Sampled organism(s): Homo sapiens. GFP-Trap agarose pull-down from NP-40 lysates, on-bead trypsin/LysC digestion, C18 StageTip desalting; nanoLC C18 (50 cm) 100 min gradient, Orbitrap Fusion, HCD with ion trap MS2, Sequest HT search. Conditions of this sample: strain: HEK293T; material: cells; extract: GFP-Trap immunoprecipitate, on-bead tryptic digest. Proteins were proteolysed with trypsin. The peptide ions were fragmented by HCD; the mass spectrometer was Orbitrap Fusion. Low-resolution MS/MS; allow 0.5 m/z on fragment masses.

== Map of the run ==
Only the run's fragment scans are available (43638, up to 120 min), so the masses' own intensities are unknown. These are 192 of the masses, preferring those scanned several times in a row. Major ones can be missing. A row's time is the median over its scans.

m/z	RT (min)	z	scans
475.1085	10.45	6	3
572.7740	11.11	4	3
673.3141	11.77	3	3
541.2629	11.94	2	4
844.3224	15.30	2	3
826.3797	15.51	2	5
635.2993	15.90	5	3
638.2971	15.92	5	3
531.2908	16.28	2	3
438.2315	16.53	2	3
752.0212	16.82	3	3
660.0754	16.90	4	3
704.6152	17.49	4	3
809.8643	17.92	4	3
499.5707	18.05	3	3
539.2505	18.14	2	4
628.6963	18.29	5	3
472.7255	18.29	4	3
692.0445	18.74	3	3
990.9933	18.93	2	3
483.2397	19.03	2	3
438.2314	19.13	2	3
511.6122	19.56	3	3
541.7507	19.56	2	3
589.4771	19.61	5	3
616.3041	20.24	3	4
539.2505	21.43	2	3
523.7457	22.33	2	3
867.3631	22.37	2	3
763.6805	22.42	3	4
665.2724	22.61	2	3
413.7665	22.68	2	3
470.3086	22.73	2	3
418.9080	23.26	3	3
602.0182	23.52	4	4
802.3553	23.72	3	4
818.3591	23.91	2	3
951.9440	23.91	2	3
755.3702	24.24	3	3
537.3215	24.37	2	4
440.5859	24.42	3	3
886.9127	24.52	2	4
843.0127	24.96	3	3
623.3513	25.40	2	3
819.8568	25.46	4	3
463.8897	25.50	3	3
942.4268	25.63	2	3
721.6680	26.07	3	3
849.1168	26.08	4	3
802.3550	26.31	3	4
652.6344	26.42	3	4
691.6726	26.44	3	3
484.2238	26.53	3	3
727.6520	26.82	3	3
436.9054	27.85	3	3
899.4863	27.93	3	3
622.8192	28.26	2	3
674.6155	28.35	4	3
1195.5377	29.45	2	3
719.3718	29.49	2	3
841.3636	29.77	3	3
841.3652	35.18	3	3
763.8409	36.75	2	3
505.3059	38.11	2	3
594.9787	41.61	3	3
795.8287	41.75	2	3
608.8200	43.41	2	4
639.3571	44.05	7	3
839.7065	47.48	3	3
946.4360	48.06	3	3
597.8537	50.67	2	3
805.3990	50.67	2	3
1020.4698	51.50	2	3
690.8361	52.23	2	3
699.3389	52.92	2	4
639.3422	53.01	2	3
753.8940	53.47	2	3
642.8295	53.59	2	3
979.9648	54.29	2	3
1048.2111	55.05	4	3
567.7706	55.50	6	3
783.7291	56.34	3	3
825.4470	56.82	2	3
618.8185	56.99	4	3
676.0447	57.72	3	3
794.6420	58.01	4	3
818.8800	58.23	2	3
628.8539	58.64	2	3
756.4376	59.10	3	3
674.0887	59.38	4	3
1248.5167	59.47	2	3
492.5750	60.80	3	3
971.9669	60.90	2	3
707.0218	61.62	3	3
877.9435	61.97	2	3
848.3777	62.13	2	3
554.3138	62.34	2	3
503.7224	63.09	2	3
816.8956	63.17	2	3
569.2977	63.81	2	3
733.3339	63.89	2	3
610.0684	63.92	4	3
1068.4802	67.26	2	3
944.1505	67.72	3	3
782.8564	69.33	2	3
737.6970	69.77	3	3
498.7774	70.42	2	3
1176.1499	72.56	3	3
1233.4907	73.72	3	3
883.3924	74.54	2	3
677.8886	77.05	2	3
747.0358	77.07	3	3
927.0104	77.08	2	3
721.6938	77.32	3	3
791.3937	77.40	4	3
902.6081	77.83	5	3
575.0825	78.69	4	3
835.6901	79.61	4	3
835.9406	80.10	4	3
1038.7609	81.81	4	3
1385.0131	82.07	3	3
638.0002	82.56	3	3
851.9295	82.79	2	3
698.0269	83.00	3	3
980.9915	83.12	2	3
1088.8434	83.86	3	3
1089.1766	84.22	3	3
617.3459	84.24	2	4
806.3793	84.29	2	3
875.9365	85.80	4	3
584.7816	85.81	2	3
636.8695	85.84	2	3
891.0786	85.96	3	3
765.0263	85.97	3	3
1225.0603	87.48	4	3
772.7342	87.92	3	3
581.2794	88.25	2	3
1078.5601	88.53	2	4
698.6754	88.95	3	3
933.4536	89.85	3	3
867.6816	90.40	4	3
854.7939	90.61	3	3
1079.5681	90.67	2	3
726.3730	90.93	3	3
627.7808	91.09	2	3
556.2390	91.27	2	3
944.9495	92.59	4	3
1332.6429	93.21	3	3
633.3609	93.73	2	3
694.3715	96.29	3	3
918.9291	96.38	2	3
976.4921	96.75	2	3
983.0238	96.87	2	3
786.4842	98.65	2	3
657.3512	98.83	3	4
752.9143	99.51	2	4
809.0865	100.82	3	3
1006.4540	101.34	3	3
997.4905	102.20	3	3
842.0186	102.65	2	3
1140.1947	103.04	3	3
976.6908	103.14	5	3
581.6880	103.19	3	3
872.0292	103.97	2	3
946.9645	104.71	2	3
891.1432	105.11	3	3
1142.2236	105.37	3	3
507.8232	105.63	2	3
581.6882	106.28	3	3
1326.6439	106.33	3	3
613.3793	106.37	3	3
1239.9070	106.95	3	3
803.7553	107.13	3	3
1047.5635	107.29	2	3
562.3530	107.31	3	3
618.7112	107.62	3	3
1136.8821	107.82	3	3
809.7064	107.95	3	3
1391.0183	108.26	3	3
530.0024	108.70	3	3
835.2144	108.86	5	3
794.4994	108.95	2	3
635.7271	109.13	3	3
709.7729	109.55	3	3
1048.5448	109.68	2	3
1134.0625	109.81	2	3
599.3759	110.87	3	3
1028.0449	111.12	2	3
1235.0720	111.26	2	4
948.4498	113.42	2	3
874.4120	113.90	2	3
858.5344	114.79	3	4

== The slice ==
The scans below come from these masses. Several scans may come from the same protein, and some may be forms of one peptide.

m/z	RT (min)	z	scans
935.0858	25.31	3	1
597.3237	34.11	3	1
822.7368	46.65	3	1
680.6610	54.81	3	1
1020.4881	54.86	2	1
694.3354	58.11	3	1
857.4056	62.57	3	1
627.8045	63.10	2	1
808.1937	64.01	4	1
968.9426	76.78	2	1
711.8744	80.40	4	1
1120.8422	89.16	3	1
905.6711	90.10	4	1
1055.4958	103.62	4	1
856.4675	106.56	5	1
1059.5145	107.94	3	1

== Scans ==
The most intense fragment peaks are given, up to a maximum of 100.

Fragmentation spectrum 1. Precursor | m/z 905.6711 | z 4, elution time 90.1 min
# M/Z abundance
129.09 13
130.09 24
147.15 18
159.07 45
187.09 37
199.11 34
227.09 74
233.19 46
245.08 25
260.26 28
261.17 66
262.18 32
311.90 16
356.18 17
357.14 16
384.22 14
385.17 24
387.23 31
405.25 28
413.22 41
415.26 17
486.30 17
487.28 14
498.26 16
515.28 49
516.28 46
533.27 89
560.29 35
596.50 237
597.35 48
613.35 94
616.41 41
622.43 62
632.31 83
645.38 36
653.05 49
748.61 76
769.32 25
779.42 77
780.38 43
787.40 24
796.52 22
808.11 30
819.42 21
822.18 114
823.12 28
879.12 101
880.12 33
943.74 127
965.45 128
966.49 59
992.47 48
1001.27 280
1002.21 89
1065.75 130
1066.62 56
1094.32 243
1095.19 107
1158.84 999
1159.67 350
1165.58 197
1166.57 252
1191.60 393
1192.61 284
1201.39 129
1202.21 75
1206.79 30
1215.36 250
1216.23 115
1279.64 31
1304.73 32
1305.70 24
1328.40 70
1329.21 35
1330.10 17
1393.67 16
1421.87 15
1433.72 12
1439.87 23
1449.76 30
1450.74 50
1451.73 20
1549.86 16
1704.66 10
Peptide: RDLIDNSFNRYTFNEDEGELPEWFVQEEK
Posterior probability: 99%
Competing matches: none close
Source protein: pre-rRNA 2'-O-ribose RNA methyltransferase FTSJ3 (FTSJ3, Q8IY81)
Peak assignments:
1158.84  b19++ or b28+++
1191.60  y9
1192.61  y9 M+1
1001.27  b16++
1215.36  b20++
1094.32  b18++
596.50  y9++
1065.75  b17++
965.45  y7
943.74  b15++
822.18  b13++
879.12  b14++
613.35  b5
533.27  y4
632.31  y5
779.42  y6
748.61  b12++
1328.40  b22++
966.49  y7 M+1
653.05  y10++
515.28  y4-H2O
159.07  W immonium
780.38  y6 M+1
616.41  b10++
1304.73  y10
387.23  y3-H2O
405.25  y3
1305.70  y10 M+1
130.09  y1-NH3
385.17  b3
147.15  y1
1433.72  y11

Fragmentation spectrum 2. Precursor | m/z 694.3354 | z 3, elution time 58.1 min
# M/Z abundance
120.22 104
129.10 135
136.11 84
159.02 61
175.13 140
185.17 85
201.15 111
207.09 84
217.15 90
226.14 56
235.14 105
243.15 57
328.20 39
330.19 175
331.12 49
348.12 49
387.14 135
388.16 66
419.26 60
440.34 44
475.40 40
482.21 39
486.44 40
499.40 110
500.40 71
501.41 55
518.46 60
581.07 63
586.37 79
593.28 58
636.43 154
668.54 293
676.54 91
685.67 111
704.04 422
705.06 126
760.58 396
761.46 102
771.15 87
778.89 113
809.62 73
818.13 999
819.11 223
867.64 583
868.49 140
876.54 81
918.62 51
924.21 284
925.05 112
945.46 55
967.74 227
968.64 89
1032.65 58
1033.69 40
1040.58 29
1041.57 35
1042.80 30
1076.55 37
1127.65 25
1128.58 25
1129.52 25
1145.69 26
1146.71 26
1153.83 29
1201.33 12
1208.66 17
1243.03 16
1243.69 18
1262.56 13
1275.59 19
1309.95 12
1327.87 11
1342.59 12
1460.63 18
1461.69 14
Peptide: FSLVDLAGNERGADTSSADR
Posterior probability: 99%
Competing matches: none close
Source protein: Kinesin-like protein KIF2C (KIF2C, Q99661)
Peak assignments:
818.13  y16++
867.64  y17++
704.04  y14++
760.58  y15++
668.54  y13++
924.21  y18++
967.74  y19++
330.19  b3-H2O
636.43  y6
175.13  y1
235.14  b2
120.22  F immonium
217.15  b2-H2O
207.09  a2
419.26  a4
518.46  y10++
348.12  b3

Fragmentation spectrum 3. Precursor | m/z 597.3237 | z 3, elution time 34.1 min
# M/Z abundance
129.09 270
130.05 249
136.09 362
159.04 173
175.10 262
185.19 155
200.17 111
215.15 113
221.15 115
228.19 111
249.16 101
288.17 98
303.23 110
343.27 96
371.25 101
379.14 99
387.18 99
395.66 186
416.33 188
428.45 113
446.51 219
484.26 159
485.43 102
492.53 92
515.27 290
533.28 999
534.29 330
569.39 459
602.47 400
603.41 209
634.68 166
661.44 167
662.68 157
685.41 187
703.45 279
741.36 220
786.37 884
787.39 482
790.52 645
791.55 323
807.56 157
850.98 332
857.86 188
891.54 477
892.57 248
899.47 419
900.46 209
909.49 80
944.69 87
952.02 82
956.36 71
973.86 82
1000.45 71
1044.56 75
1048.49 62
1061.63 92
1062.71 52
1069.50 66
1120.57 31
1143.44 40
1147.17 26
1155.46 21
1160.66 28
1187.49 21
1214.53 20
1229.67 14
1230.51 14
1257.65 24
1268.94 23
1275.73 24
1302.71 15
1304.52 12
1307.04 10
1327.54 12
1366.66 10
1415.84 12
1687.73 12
Peptide: RQEEWGLTSTSVLKR
Posterior probability: 99%
Competing matches: none close
Source protein: R3H and coiled-coil domain-containing protein 1 (R3HCC1, Q9Y3T6)
Peak assignments:
786.37  b6
790.52  y7
787.39  b6 M+1
891.54  y8
899.47  b7
602.47  y5
791.55  y7 M+1
515.27  a4 or y4
703.45  y6
129.09  a1
175.10  y1
892.57  y8 M+1
446.51  y8++
603.41  y5 M+1
900.46  b7 M+1
416.33  y3
685.41  y6-H2O
395.66  y7++
159.04  W immonium
303.23  y2
1061.63  y10
1044.56  y10-NH3
1000.45  b8
1069.50  b9-H2O
1062.71  y10 M+1
1275.73  b11
1257.65  b11-H2O

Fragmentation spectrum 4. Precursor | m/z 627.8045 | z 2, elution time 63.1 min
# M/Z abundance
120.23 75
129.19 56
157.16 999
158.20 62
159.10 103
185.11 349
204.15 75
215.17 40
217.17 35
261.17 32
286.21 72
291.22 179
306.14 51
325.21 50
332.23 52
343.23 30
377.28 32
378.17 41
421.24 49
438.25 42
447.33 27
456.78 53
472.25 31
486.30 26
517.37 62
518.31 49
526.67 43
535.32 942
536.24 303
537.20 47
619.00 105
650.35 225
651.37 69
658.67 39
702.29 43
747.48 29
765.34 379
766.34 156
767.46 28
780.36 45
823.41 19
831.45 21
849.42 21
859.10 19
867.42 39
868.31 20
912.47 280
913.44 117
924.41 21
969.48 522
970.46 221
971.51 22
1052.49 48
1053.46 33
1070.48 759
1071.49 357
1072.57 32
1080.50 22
Peptide: AITGFDDPFSGK
Posterior probability: 99%
Competing matches: none close
Source protein: Desmoplakin (DSP, P15924)
Peak assignments:
157.16  a2
535.32  y5
1070.48  y10
969.48  y9
765.34  y7
1071.49  y10 M+1
185.11  b2
536.24  y5 M+1
912.47  y8
650.35  y6
970.46  y9 M+1
291.22  y3
766.34  y7 M+1
913.44  y8 M+1
619.00  precursor-H2O++
204.15  y2
120.23  F immonium
286.21  b3
651.37  y6 M+1
517.37  y5-H2O
129.19  y1-H2O
456.78  y8++
325.21  b4-H2O
421.24  y4-NH3
1052.49  y10-H2O
702.29  b7-H2O
438.25  y4
472.25  b5-H2O
343.23  b4
1080.50  a11

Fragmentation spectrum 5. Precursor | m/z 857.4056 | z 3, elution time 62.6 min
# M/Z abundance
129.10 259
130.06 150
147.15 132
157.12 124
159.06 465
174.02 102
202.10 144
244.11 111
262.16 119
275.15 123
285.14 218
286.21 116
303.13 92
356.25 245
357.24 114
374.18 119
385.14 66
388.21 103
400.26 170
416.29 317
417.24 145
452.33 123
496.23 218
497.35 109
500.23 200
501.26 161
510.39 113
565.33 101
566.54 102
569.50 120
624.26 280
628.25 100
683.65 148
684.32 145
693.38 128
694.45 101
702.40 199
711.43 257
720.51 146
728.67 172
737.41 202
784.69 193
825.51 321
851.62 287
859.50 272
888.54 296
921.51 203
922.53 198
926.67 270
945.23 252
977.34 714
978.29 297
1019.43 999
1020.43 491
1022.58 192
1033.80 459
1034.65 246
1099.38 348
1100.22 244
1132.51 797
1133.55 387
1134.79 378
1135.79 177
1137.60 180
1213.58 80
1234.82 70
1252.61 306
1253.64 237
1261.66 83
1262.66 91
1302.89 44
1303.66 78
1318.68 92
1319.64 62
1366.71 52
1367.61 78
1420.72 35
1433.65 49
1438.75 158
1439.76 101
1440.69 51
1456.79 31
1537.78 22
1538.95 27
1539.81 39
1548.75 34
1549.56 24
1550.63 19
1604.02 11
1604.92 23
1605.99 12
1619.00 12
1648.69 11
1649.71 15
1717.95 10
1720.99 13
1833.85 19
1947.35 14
Peptide: RGTGQSDDSDIWDDTALIKAYDK
Posterior probability: 99%
Competing matches: none close
Source protein: Survival motor neuron protein (SMN1, Q16637)
Peak assignments:
1019.43  b10
1132.51  b11
1020.43  b10 M+1
159.06  W immonium
1133.55  b11 M+1
825.51  b15++
1252.61  y11
851.62  precursor-H2O+++
624.26  y5
129.10  a1 or y1-H2O
1253.64  y11 M+1
496.23  y4
921.51  y8
737.41  y6
500.23  b5
702.40  b7
1022.58  y9
1137.60  y10
1438.75  y12
684.32  b7-H2O
147.15  y1
569.50  y10++
262.16  y2
510.39  b10++
244.11  y2-H2O
1439.76  y12 M+1
1318.68  b12
1234.82  y11-H2O
1319.64  b12 M+1
1433.65  b13
1420.72  y12-H2O
1548.75  b14
1549.56  b14 M+1
1833.85  b17
1649.71  b15

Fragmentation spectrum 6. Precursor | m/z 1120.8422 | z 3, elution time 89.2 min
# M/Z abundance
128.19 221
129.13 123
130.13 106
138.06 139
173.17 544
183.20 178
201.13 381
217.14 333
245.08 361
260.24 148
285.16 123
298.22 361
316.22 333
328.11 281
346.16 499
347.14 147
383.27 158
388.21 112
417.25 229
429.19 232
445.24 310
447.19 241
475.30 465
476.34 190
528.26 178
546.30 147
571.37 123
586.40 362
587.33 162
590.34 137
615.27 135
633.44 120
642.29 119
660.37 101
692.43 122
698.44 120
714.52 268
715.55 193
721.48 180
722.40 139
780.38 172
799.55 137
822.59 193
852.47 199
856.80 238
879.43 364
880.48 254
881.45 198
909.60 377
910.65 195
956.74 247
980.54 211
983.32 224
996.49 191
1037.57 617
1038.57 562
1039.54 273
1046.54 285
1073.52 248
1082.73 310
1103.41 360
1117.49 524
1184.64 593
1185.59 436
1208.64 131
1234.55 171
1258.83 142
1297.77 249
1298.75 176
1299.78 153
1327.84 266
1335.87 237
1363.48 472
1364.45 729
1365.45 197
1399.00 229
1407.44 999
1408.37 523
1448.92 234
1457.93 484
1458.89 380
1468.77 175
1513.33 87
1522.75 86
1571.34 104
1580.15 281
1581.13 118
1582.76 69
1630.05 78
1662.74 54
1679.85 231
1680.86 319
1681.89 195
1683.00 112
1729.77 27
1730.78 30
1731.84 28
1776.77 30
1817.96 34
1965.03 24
Peptide: none found

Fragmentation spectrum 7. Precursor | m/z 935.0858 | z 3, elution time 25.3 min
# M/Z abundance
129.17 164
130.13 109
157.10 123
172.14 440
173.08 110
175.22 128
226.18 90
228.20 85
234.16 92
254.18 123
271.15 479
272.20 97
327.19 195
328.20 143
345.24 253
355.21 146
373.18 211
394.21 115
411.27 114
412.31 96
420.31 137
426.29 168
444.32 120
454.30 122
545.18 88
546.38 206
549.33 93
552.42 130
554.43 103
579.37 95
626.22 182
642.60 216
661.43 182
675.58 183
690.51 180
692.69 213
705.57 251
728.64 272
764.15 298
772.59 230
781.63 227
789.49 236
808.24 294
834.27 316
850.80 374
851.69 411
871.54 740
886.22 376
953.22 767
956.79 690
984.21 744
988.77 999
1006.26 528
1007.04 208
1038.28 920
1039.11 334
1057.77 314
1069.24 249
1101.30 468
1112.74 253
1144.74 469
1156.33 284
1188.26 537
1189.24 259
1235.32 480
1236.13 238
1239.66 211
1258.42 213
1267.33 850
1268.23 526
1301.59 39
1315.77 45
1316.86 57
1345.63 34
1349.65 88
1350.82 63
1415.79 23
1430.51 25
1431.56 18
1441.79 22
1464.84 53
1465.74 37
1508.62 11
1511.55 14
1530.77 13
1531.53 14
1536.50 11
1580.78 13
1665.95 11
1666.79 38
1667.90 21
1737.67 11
Peptide: NGVGTSSSM[+15.9949]GSGVSDDVFSSSRHESVSK
Posterior probability: 99%
Competing matches: none close
Source protein: Desmoplakin (DSP, P15924)
Peak assignments:
1038.28  b12
1267.33  y25++
984.21  y19++
1188.26  y23++
271.15  b3
1144.74  y22++
1101.30  y21++
172.14  b2
850.80  b18++
1039.11  b12 M+1
834.27  y15++
1057.77  y20++
705.57  y20+++
675.58  y12++
661.43  b15-H2O++
690.51  b8
129.17  y1-H2O
420.31  y4
552.42  y10++
254.18  b3-NH3
411.27  b5-H2O
549.33  y5
234.16  y2
1349.65  y12
1350.82  y12 M+1
1316.86  y26++
1464.84  y13
1666.79  y15
1465.74  y13 M+1
1667.90  y15 M+1

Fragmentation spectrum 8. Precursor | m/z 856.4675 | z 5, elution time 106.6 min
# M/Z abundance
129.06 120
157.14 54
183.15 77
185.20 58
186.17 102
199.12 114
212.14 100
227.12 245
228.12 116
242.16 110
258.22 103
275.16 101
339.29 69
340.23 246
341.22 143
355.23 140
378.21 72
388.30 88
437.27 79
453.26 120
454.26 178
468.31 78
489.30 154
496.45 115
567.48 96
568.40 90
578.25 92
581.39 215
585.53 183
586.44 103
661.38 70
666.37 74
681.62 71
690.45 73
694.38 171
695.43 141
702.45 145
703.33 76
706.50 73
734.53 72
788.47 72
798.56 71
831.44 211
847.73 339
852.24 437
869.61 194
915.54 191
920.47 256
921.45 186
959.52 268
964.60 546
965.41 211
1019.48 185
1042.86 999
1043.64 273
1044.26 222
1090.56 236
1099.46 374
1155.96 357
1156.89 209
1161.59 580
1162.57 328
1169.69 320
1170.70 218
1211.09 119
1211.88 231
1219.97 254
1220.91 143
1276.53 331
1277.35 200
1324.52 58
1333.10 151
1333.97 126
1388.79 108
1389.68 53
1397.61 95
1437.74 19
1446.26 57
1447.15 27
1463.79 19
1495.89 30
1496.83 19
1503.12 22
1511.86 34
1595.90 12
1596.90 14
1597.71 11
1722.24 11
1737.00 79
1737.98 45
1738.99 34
Peptide: GKEIDFDDVAAINPELLQLLPLHPKDNLPLQENVTIQK
Posterior probability: 99%
Competing matches: none close
Source protein: Kinesin-like protein KIF2C (KIF2C, Q99661)
Peak assignments:
1042.86  y18++
1161.59  b11
964.60  y25+++
1099.46  y19++
1155.96  y20++
1276.53  y22++
1162.57  b11 M+1
1169.69  y10
959.52  y8
920.47  b8
1219.97  y21++
1090.56  b10
1170.70  y10 M+1
581.39  b11++
831.44  y7
921.45  b8 M+1
1019.48  b9
585.53  y10++
489.30  y4
1333.10  y23++
702.45  y6
1388.79  b13
258.22  y2-NH3
186.17  b2
275.16  y2
1397.61  y24++
388.30  y3
1737.00  y15
703.33  y6 M+1
690.45  b6
788.47  b7-NH3
1389.68  b13 M+1
1737.98  y15 M+1
1511.86  y13
1503.12  y26++

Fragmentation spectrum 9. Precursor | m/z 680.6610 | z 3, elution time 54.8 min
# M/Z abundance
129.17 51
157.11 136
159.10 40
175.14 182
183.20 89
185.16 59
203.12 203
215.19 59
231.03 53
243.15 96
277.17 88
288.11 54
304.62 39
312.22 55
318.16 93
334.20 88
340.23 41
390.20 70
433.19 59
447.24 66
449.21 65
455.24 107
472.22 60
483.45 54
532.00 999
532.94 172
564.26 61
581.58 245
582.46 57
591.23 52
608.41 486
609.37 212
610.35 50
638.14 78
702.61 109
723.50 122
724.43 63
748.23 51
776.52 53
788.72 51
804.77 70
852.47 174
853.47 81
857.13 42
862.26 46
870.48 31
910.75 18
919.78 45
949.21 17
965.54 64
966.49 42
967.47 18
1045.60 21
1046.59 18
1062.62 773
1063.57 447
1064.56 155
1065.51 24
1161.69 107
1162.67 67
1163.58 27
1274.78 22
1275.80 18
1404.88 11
Peptide: SDDDGFEIVPIEDPAKHR
Posterior probability: 99%
Competing matches: none close
Source protein: pre-rRNA 2'-O-ribose RNA methyltransferase FTSJ3 (FTSJ3, Q8IY81)
Peak assignments:
532.00  y9++
1062.62  y9
608.41  y5
1063.57  y9 M+1
581.58  y10++
609.37  y5 M+1
203.12  b2
175.14  y1
852.47  y7
157.11  y1-H2O
723.50  y6
702.61  y12++
1161.69  y10
318.16  b3
853.47  y7 M+1
638.14  y11++
804.77  y14++
1162.67  y10 M+1
965.54  y8
724.43  y6 M+1
472.22  b5-H2O
185.16  b2-H2O
433.19  b4
312.22  y2
483.45  y8++
748.23  b7-H2O
919.78  y16++
966.49  y8 M+1
1274.78  y11
1045.60  y9-NH3
1275.80  y11 M+1
1046.59  y9-NH3 M+1

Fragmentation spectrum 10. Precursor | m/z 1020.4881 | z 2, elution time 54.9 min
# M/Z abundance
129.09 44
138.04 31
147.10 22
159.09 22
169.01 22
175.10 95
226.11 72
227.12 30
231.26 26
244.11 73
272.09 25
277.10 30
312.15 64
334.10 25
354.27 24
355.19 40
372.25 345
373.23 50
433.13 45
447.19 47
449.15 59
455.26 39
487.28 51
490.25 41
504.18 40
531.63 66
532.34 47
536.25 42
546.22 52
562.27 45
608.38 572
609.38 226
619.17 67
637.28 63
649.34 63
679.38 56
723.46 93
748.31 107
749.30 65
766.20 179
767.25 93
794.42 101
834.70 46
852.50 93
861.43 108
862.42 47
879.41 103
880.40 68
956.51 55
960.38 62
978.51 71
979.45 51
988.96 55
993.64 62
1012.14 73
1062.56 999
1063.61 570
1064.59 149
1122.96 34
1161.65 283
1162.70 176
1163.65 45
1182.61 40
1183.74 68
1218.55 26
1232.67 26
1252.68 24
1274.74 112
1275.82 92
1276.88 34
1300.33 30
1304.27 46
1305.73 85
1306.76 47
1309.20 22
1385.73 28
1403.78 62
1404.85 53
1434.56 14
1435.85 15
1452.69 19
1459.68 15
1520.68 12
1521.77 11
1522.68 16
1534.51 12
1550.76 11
Same neutral mass as scan 9, in a different charge state and at about the same time. Shared peaks include scan 9's b4, y2, y5, y6, y7, y9, y10 and y11.
Peptide: SDDDGFEIVPIEDPAKHR
Posterior probability: 99%
Competing matches: none close
Source protein: pre-rRNA 2'-O-ribose RNA methyltransferase FTSJ3 (FTSJ3, Q8IY81)
Peak assignments:
1062.56  y9
608.38  y5
1063.61  y9 M+1
1161.65  y10
609.38  y5 M+1
766.20  b7
1162.70  y10 M+1
1274.74  y11
861.43  b8-H2O
748.31  b7-H2O
879.41  b8
175.10  y1 or a2
852.50  y7
767.25  b7 M+1
723.46  y6
1275.82  y11 M+1
978.51  b9
880.40  b8 M+1
619.17  b6-H2O
749.30  b7-H2O M+1
312.15  y2
637.28  b6
1403.78  y12
960.38  b9-H2O
1404.85  y12 M+1
979.45  b9 M+1
862.42  b8-H2O M+1
433.13  b4
490.25  b5
1385.73  y12-H2O

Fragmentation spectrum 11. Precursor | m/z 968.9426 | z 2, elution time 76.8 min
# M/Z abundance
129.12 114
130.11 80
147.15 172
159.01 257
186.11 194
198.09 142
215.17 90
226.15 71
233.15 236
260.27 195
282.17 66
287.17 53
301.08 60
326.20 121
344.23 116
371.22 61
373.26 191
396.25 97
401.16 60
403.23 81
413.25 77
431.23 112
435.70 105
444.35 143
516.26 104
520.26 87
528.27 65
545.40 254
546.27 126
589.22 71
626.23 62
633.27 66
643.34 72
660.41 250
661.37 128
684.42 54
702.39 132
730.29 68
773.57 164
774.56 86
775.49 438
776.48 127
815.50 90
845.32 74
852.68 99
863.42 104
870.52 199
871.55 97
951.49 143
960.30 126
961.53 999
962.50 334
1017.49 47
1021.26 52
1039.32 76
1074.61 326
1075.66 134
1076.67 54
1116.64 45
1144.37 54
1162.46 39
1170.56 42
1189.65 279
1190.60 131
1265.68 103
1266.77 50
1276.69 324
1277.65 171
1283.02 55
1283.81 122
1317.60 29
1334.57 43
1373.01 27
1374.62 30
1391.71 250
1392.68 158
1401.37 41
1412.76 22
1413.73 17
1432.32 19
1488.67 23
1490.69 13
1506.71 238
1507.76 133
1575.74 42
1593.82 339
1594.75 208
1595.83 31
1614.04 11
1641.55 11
Peptide: GTGQSDDSDIWDDTALIK
Posterior probability: 99%
Competing matches: none close
Source protein: Survival motor neuron protein (SMN1, Q16637)
Peak assignments:
961.53  y8
775.49  y7
1593.82  y14
962.50  y8 M+1
1074.61  y9
1276.69  y11
1189.65  y10
545.40  y5
660.41  y6
1391.71  y12
1506.71  y13
1594.75  y14 M+1
260.27  y2
373.26  y3
147.15  y1
1277.65  y11 M+1
1392.68  y12 M+1
444.35  y4
198.09  b3-H2O
1075.66  y9 M+1
1507.76  y13 M+1
1190.60  y10 M+1
776.48  y7 M+1
960.30  precursor-H2O++
546.27  b6
326.20  b4-H2O
344.23  b4
129.12  y1-H2O
431.23  b5
863.42  b9
403.23  a5
413.25  b5-H2O
845.32  b9-H2O
730.29  b8-H2O
633.27  a7
528.27  b6-H2O
1144.37  b11-H2O
1575.74  y14-H2O
1162.46  b11
1488.67  y13-H2O

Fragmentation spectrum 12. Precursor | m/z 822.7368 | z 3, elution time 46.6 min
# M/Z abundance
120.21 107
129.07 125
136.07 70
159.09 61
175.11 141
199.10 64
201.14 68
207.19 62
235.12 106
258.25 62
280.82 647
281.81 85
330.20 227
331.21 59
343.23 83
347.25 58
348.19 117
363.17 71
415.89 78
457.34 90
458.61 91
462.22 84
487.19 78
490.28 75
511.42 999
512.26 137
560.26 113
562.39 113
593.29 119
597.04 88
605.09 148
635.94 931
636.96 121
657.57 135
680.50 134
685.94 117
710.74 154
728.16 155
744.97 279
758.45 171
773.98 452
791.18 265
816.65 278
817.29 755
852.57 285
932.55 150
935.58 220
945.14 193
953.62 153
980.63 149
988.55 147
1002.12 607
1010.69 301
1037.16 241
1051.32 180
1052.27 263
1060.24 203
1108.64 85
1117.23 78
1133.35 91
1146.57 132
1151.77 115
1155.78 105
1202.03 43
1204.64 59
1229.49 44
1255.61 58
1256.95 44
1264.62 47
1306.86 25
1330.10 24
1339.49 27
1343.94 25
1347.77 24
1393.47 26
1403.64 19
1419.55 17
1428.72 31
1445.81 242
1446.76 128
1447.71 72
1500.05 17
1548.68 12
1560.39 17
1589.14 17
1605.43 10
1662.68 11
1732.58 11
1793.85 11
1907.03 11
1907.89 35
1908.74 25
Against scan 2, the neutral mass is about 385.20 Da heavier. Shared peaks include scan 2's b2, b3 and y1. Shifted by that mass, divided by the ion's charge: scan 2's y10++ to 710.74 (y13++ here), y16++ to 1010.69 (y19++ here), y17++ to 1060.24 (y20++ here).
Peptide: FSLVDLAGNERGADTSSADRQTR
Posterior probability: 99%
Competing matches: none close
Source protein: Kinesin-like protein KIF2C (KIF2C, Q99661)
Peak assignments:
511.42  y9++
635.94  y18+++
280.82  y4++
773.98  b15++ or y22+++
1010.69  y19++
744.97  y21+++
1445.81  b14
330.20  b3-H2O
1060.24  y20++
945.14  b19-H2O++
710.74  y13++
175.11  y1
1146.57  b22++
1446.76  b14 M+1
593.29  b11-NH3++ or b11-H2O++
348.19  b3
560.26  y4
562.39  b5
120.21  F immonium
235.12  b2
258.25  y2-H2O
207.19  a2
1264.62  y12
1428.72  b14-NH3
1907.03  b19

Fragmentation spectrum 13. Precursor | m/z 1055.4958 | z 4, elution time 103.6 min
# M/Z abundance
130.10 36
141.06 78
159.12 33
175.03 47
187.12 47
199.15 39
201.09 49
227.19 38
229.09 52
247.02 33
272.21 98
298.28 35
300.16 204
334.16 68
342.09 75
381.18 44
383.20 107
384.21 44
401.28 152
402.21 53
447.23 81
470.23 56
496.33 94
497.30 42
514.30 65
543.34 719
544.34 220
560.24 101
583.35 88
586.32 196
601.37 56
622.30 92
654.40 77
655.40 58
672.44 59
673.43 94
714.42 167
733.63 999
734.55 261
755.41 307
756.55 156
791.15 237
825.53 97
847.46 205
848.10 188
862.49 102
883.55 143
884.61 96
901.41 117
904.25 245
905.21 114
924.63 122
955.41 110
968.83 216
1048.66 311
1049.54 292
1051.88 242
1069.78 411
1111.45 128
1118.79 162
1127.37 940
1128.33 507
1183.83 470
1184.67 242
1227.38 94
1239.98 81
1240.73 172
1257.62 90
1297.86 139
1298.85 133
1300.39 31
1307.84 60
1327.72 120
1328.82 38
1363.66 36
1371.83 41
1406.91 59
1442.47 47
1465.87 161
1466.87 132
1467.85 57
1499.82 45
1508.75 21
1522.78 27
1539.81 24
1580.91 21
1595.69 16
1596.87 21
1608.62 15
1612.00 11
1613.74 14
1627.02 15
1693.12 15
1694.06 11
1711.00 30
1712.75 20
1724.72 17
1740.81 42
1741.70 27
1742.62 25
Peptide: LWTLSANDM[+15.9949]EDDSMDLIDSDELLDPEDLKKPDPASLR
Posterior probability: 75%
Competing matches: LWTLSANDMEDDSM[+15.9949]DLIDSDELLDPEDLKKPDPASLR, probability 20%
Too few site-determining ions to place the modification firmly.
Source protein: Anamorsin (CIAPIN1, Q6FI81)
Peak assignments, assuming the first:
733.63  y13++
1127.37  y20++
543.34  y5
1183.83  y21++
1069.78  y19++
1048.66  b9
755.41  y7
904.25  y16++
791.15  y14++
544.34  y5 M+1
968.83  y17++
847.46  y15++
300.16  b2
1465.87  y13
756.55  y7 M+1
401.28  b3
883.55  y8
1297.86  y23++
1466.87  y13 M+1
901.41  b8
383.20  b3-H2O
272.21  a2 or y5++
884.61  y8 M+1
496.33  b4-H2O
583.35  b5-H2O
1239.98  y22++
654.40  b6-H2O
514.30  b4
672.44  b6
1406.91  y25++
601.37  b5
402.21  b3 M+1
175.03  y1
497.30  b4-H2O M+1
1740.81  b15
159.12  W immonium
1741.70  b15 M+1
1580.91  y14
1712.75  a15

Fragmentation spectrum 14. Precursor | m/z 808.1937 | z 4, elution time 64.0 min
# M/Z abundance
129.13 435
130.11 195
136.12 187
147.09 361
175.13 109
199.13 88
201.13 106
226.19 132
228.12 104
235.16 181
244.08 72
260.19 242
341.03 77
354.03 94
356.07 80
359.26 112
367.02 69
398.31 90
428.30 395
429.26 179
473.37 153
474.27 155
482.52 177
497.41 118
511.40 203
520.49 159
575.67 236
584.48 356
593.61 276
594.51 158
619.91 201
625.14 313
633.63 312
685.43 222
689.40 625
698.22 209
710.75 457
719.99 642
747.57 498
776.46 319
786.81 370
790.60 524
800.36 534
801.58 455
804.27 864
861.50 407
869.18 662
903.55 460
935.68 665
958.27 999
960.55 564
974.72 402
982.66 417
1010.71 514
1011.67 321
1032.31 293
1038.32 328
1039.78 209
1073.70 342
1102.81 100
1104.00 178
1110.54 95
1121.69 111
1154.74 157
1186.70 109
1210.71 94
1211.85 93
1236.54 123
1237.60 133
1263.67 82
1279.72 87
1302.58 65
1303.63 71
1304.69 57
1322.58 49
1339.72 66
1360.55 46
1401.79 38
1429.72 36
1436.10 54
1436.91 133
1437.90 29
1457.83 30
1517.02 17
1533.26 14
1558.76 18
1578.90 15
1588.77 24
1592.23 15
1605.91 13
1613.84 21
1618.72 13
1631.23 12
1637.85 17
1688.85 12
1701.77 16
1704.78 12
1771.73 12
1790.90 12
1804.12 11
Peptide: LRVLEDGKQQVQVVGLQEHLVNSADDVIK
Posterior probability: 99%
Competing matches: none close
Source protein: Kinesin-like protein KIF2C (KIF2C, Q99661)
Peak assignments:
958.27  b26+++
869.18  y16++
719.99  b19+++
960.55  y9
790.60  b21+++ or y14++
1010.71  b18++
747.57  y7
129.13  y1-H2O
982.66  y18++
861.50  y8
147.09  y1
584.48  b10++
1073.70  y10
1032.31  y19++
260.19  y2
698.22  b12++
1039.78  b9 or y28+++
482.52  b4
520.49  b9++
474.27  y4
359.26  y3
1210.71  y11
1339.72  y12
1436.10  b26++
1322.58  y12-NH3
1637.85  y15

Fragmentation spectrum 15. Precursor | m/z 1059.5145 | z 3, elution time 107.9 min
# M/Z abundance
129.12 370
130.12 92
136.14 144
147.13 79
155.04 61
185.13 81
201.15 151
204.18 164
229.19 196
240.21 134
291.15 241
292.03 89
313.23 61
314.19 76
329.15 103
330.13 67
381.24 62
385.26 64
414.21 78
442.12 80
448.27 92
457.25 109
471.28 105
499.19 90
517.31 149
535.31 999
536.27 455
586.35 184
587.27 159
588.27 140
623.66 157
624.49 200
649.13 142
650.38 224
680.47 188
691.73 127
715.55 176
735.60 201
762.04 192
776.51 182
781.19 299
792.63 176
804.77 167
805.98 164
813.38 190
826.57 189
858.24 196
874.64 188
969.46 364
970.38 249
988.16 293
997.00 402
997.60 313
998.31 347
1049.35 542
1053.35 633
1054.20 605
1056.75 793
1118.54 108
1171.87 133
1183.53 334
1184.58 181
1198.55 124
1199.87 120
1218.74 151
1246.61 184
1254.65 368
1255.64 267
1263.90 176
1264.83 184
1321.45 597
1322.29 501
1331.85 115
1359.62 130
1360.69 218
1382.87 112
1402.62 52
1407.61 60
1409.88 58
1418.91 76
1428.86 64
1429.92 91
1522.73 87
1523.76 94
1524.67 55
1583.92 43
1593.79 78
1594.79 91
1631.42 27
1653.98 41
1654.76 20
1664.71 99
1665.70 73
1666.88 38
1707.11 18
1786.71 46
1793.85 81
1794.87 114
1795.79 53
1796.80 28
Peptide: DLIDFDDRQQIYAAEKAITGFDDPFSGK isolated at M+1
Posterior probability: 99%
Competing matches: none close
Source protein: Desmoplakin (DSP, P15924)
Peak assignments:
535.31  y5
1321.45  b23++
536.27  y5 M+1
997.00  b17++
129.12  y1-H2O
1254.65  y12
969.46  y9
1183.53  y11
988.16  b17-H2O++
1255.64  y12 M+1
970.38  y9 M+1
291.15  y3
650.38  y6
858.24  y23+++
229.19  b2
762.04  b12++
680.47  b11++
586.35  b5-H2O
1246.61  b10
1184.58  y11 M+1
1263.90  b22++
204.18  y2
201.15  a2
517.31  y5-H2O
136.14  Y immonium
1171.87  y21++
1359.62  b11
457.25  b4
1118.54  b9
1664.71  b14
1523.76  b12 M+1
1594.79  b13 M+1
1522.73  b12
1793.85  b15
147.13  y1
1593.79  b13
314.19  a3
1665.70  b14 M+1
1653.98  y16

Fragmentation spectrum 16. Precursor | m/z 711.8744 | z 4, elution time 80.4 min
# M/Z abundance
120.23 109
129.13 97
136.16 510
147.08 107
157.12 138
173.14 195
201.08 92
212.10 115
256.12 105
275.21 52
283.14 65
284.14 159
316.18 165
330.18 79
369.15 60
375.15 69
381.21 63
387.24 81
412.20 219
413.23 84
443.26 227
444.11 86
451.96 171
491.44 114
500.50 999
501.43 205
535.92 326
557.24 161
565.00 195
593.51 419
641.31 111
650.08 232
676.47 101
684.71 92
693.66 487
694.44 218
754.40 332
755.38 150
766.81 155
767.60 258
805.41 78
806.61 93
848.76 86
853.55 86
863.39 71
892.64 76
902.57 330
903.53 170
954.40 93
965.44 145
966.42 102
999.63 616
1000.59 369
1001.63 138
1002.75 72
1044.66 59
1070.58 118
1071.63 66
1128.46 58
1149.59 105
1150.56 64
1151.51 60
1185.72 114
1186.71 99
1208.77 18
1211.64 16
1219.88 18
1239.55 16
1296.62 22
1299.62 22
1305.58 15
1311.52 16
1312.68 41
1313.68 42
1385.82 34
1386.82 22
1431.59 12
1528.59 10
Peptide: ALPWQLNDPNYFSIDAPPSFKPAKK
Posterior probability: 99%
Competing matches: none close
Source protein: INO80 complex subunit C (INO80C, Q6PI98)
Peak assignments:
500.50  y9++
999.63  y9
136.16  Y immonium
693.66  y13++
593.51  y11++
1000.59  y9 M+1
902.57  y8
535.92  y10++
650.08  y12++
443.26  y4
451.96  y8++
903.53  y8 M+1
766.81  y14++
157.12  a2
1070.58  y10
1185.72  y11
120.23  F immonium
147.08  y1
1149.59  b10
1186.71  y11 M+1
129.13  y1-H2O
954.40  y17++
444.11  y4 M+1
848.76  y15++
1071.63  y10 M+1
1150.56  b10 M+1
1128.46  b20-H2O++
275.21  y2
1312.68  b11
1385.82  y13
1386.82  y13 M+1

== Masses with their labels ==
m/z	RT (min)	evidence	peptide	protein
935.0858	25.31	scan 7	NGVGTSSSM[+15.9949]GSGVSDDVFSSSRHESVSK	DSP
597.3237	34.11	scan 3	RQEEWGLTSTSVLKR	R3HCC1
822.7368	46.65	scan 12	FSLVDLAGNERGADTSSADRQTR	KIF2C
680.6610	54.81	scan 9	SDDDGFEIVPIEDPAKHR	FTSJ3
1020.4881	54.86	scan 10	SDDDGFEIVPIEDPAKHR	FTSJ3
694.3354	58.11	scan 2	FSLVDLAGNERGADTSSADR	KIF2C
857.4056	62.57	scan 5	RGTGQSDDSDIWDDTALIKAYDK	SMN1
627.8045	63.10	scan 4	AITGFDDPFSGK	DSP
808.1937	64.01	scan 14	LRVLEDGKQQVQVVGLQEHLVNSADDVIK	KIF2C
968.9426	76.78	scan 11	GTGQSDDSDIWDDTALIK	SMN1
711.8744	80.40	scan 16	ALPWQLNDPNYFSIDAPPSFKPAKK	INO80C
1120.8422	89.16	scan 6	no label	-
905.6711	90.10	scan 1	RDLIDNSFNRYTFNEDEGELPEWFVQEEK	FTSJ3
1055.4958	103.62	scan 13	LWTLSANDM[+15.9949]EDDSMDLIDSDELLDPEDLKKPDPASLR (site uncertain)	CIAPIN1
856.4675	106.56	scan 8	GKEIDFDDVAAINPELLQLLPLHPKDNLPLQENVTIQK	KIF2C
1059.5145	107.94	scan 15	DLIDFDDRQQIYAAEKAITGFDDPFSGK isolated at M+1	DSP

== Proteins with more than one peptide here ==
- Scans 1, 9 and 10: 2 peptides of pre-rRNA 2'-O-ribose RNA methyltransferase FTSJ3 (FTSJ3, Q8IY81). These scans cover residues 644-661 and 682-710 of its 847 residues.
- Scans 2, 8, 12 and 14: 4 peptides of Kinesin-like protein KIF2C (KIF2C, Q99661). These scans cover residues 53-90, 419-447 and 488-510 of its 725 residues.
- Scans 4, 7 and 15: 3 peptides of Desmoplakin (DSP, P15924). These scans cover residues 2076-2103 and 2565-2592 of its 2871 residues.
- Scans 5 and 11: 2 peptides of Survival motor neuron protein (SMN1, Q16637). These scans cover residues 23-45 of its 294 residues.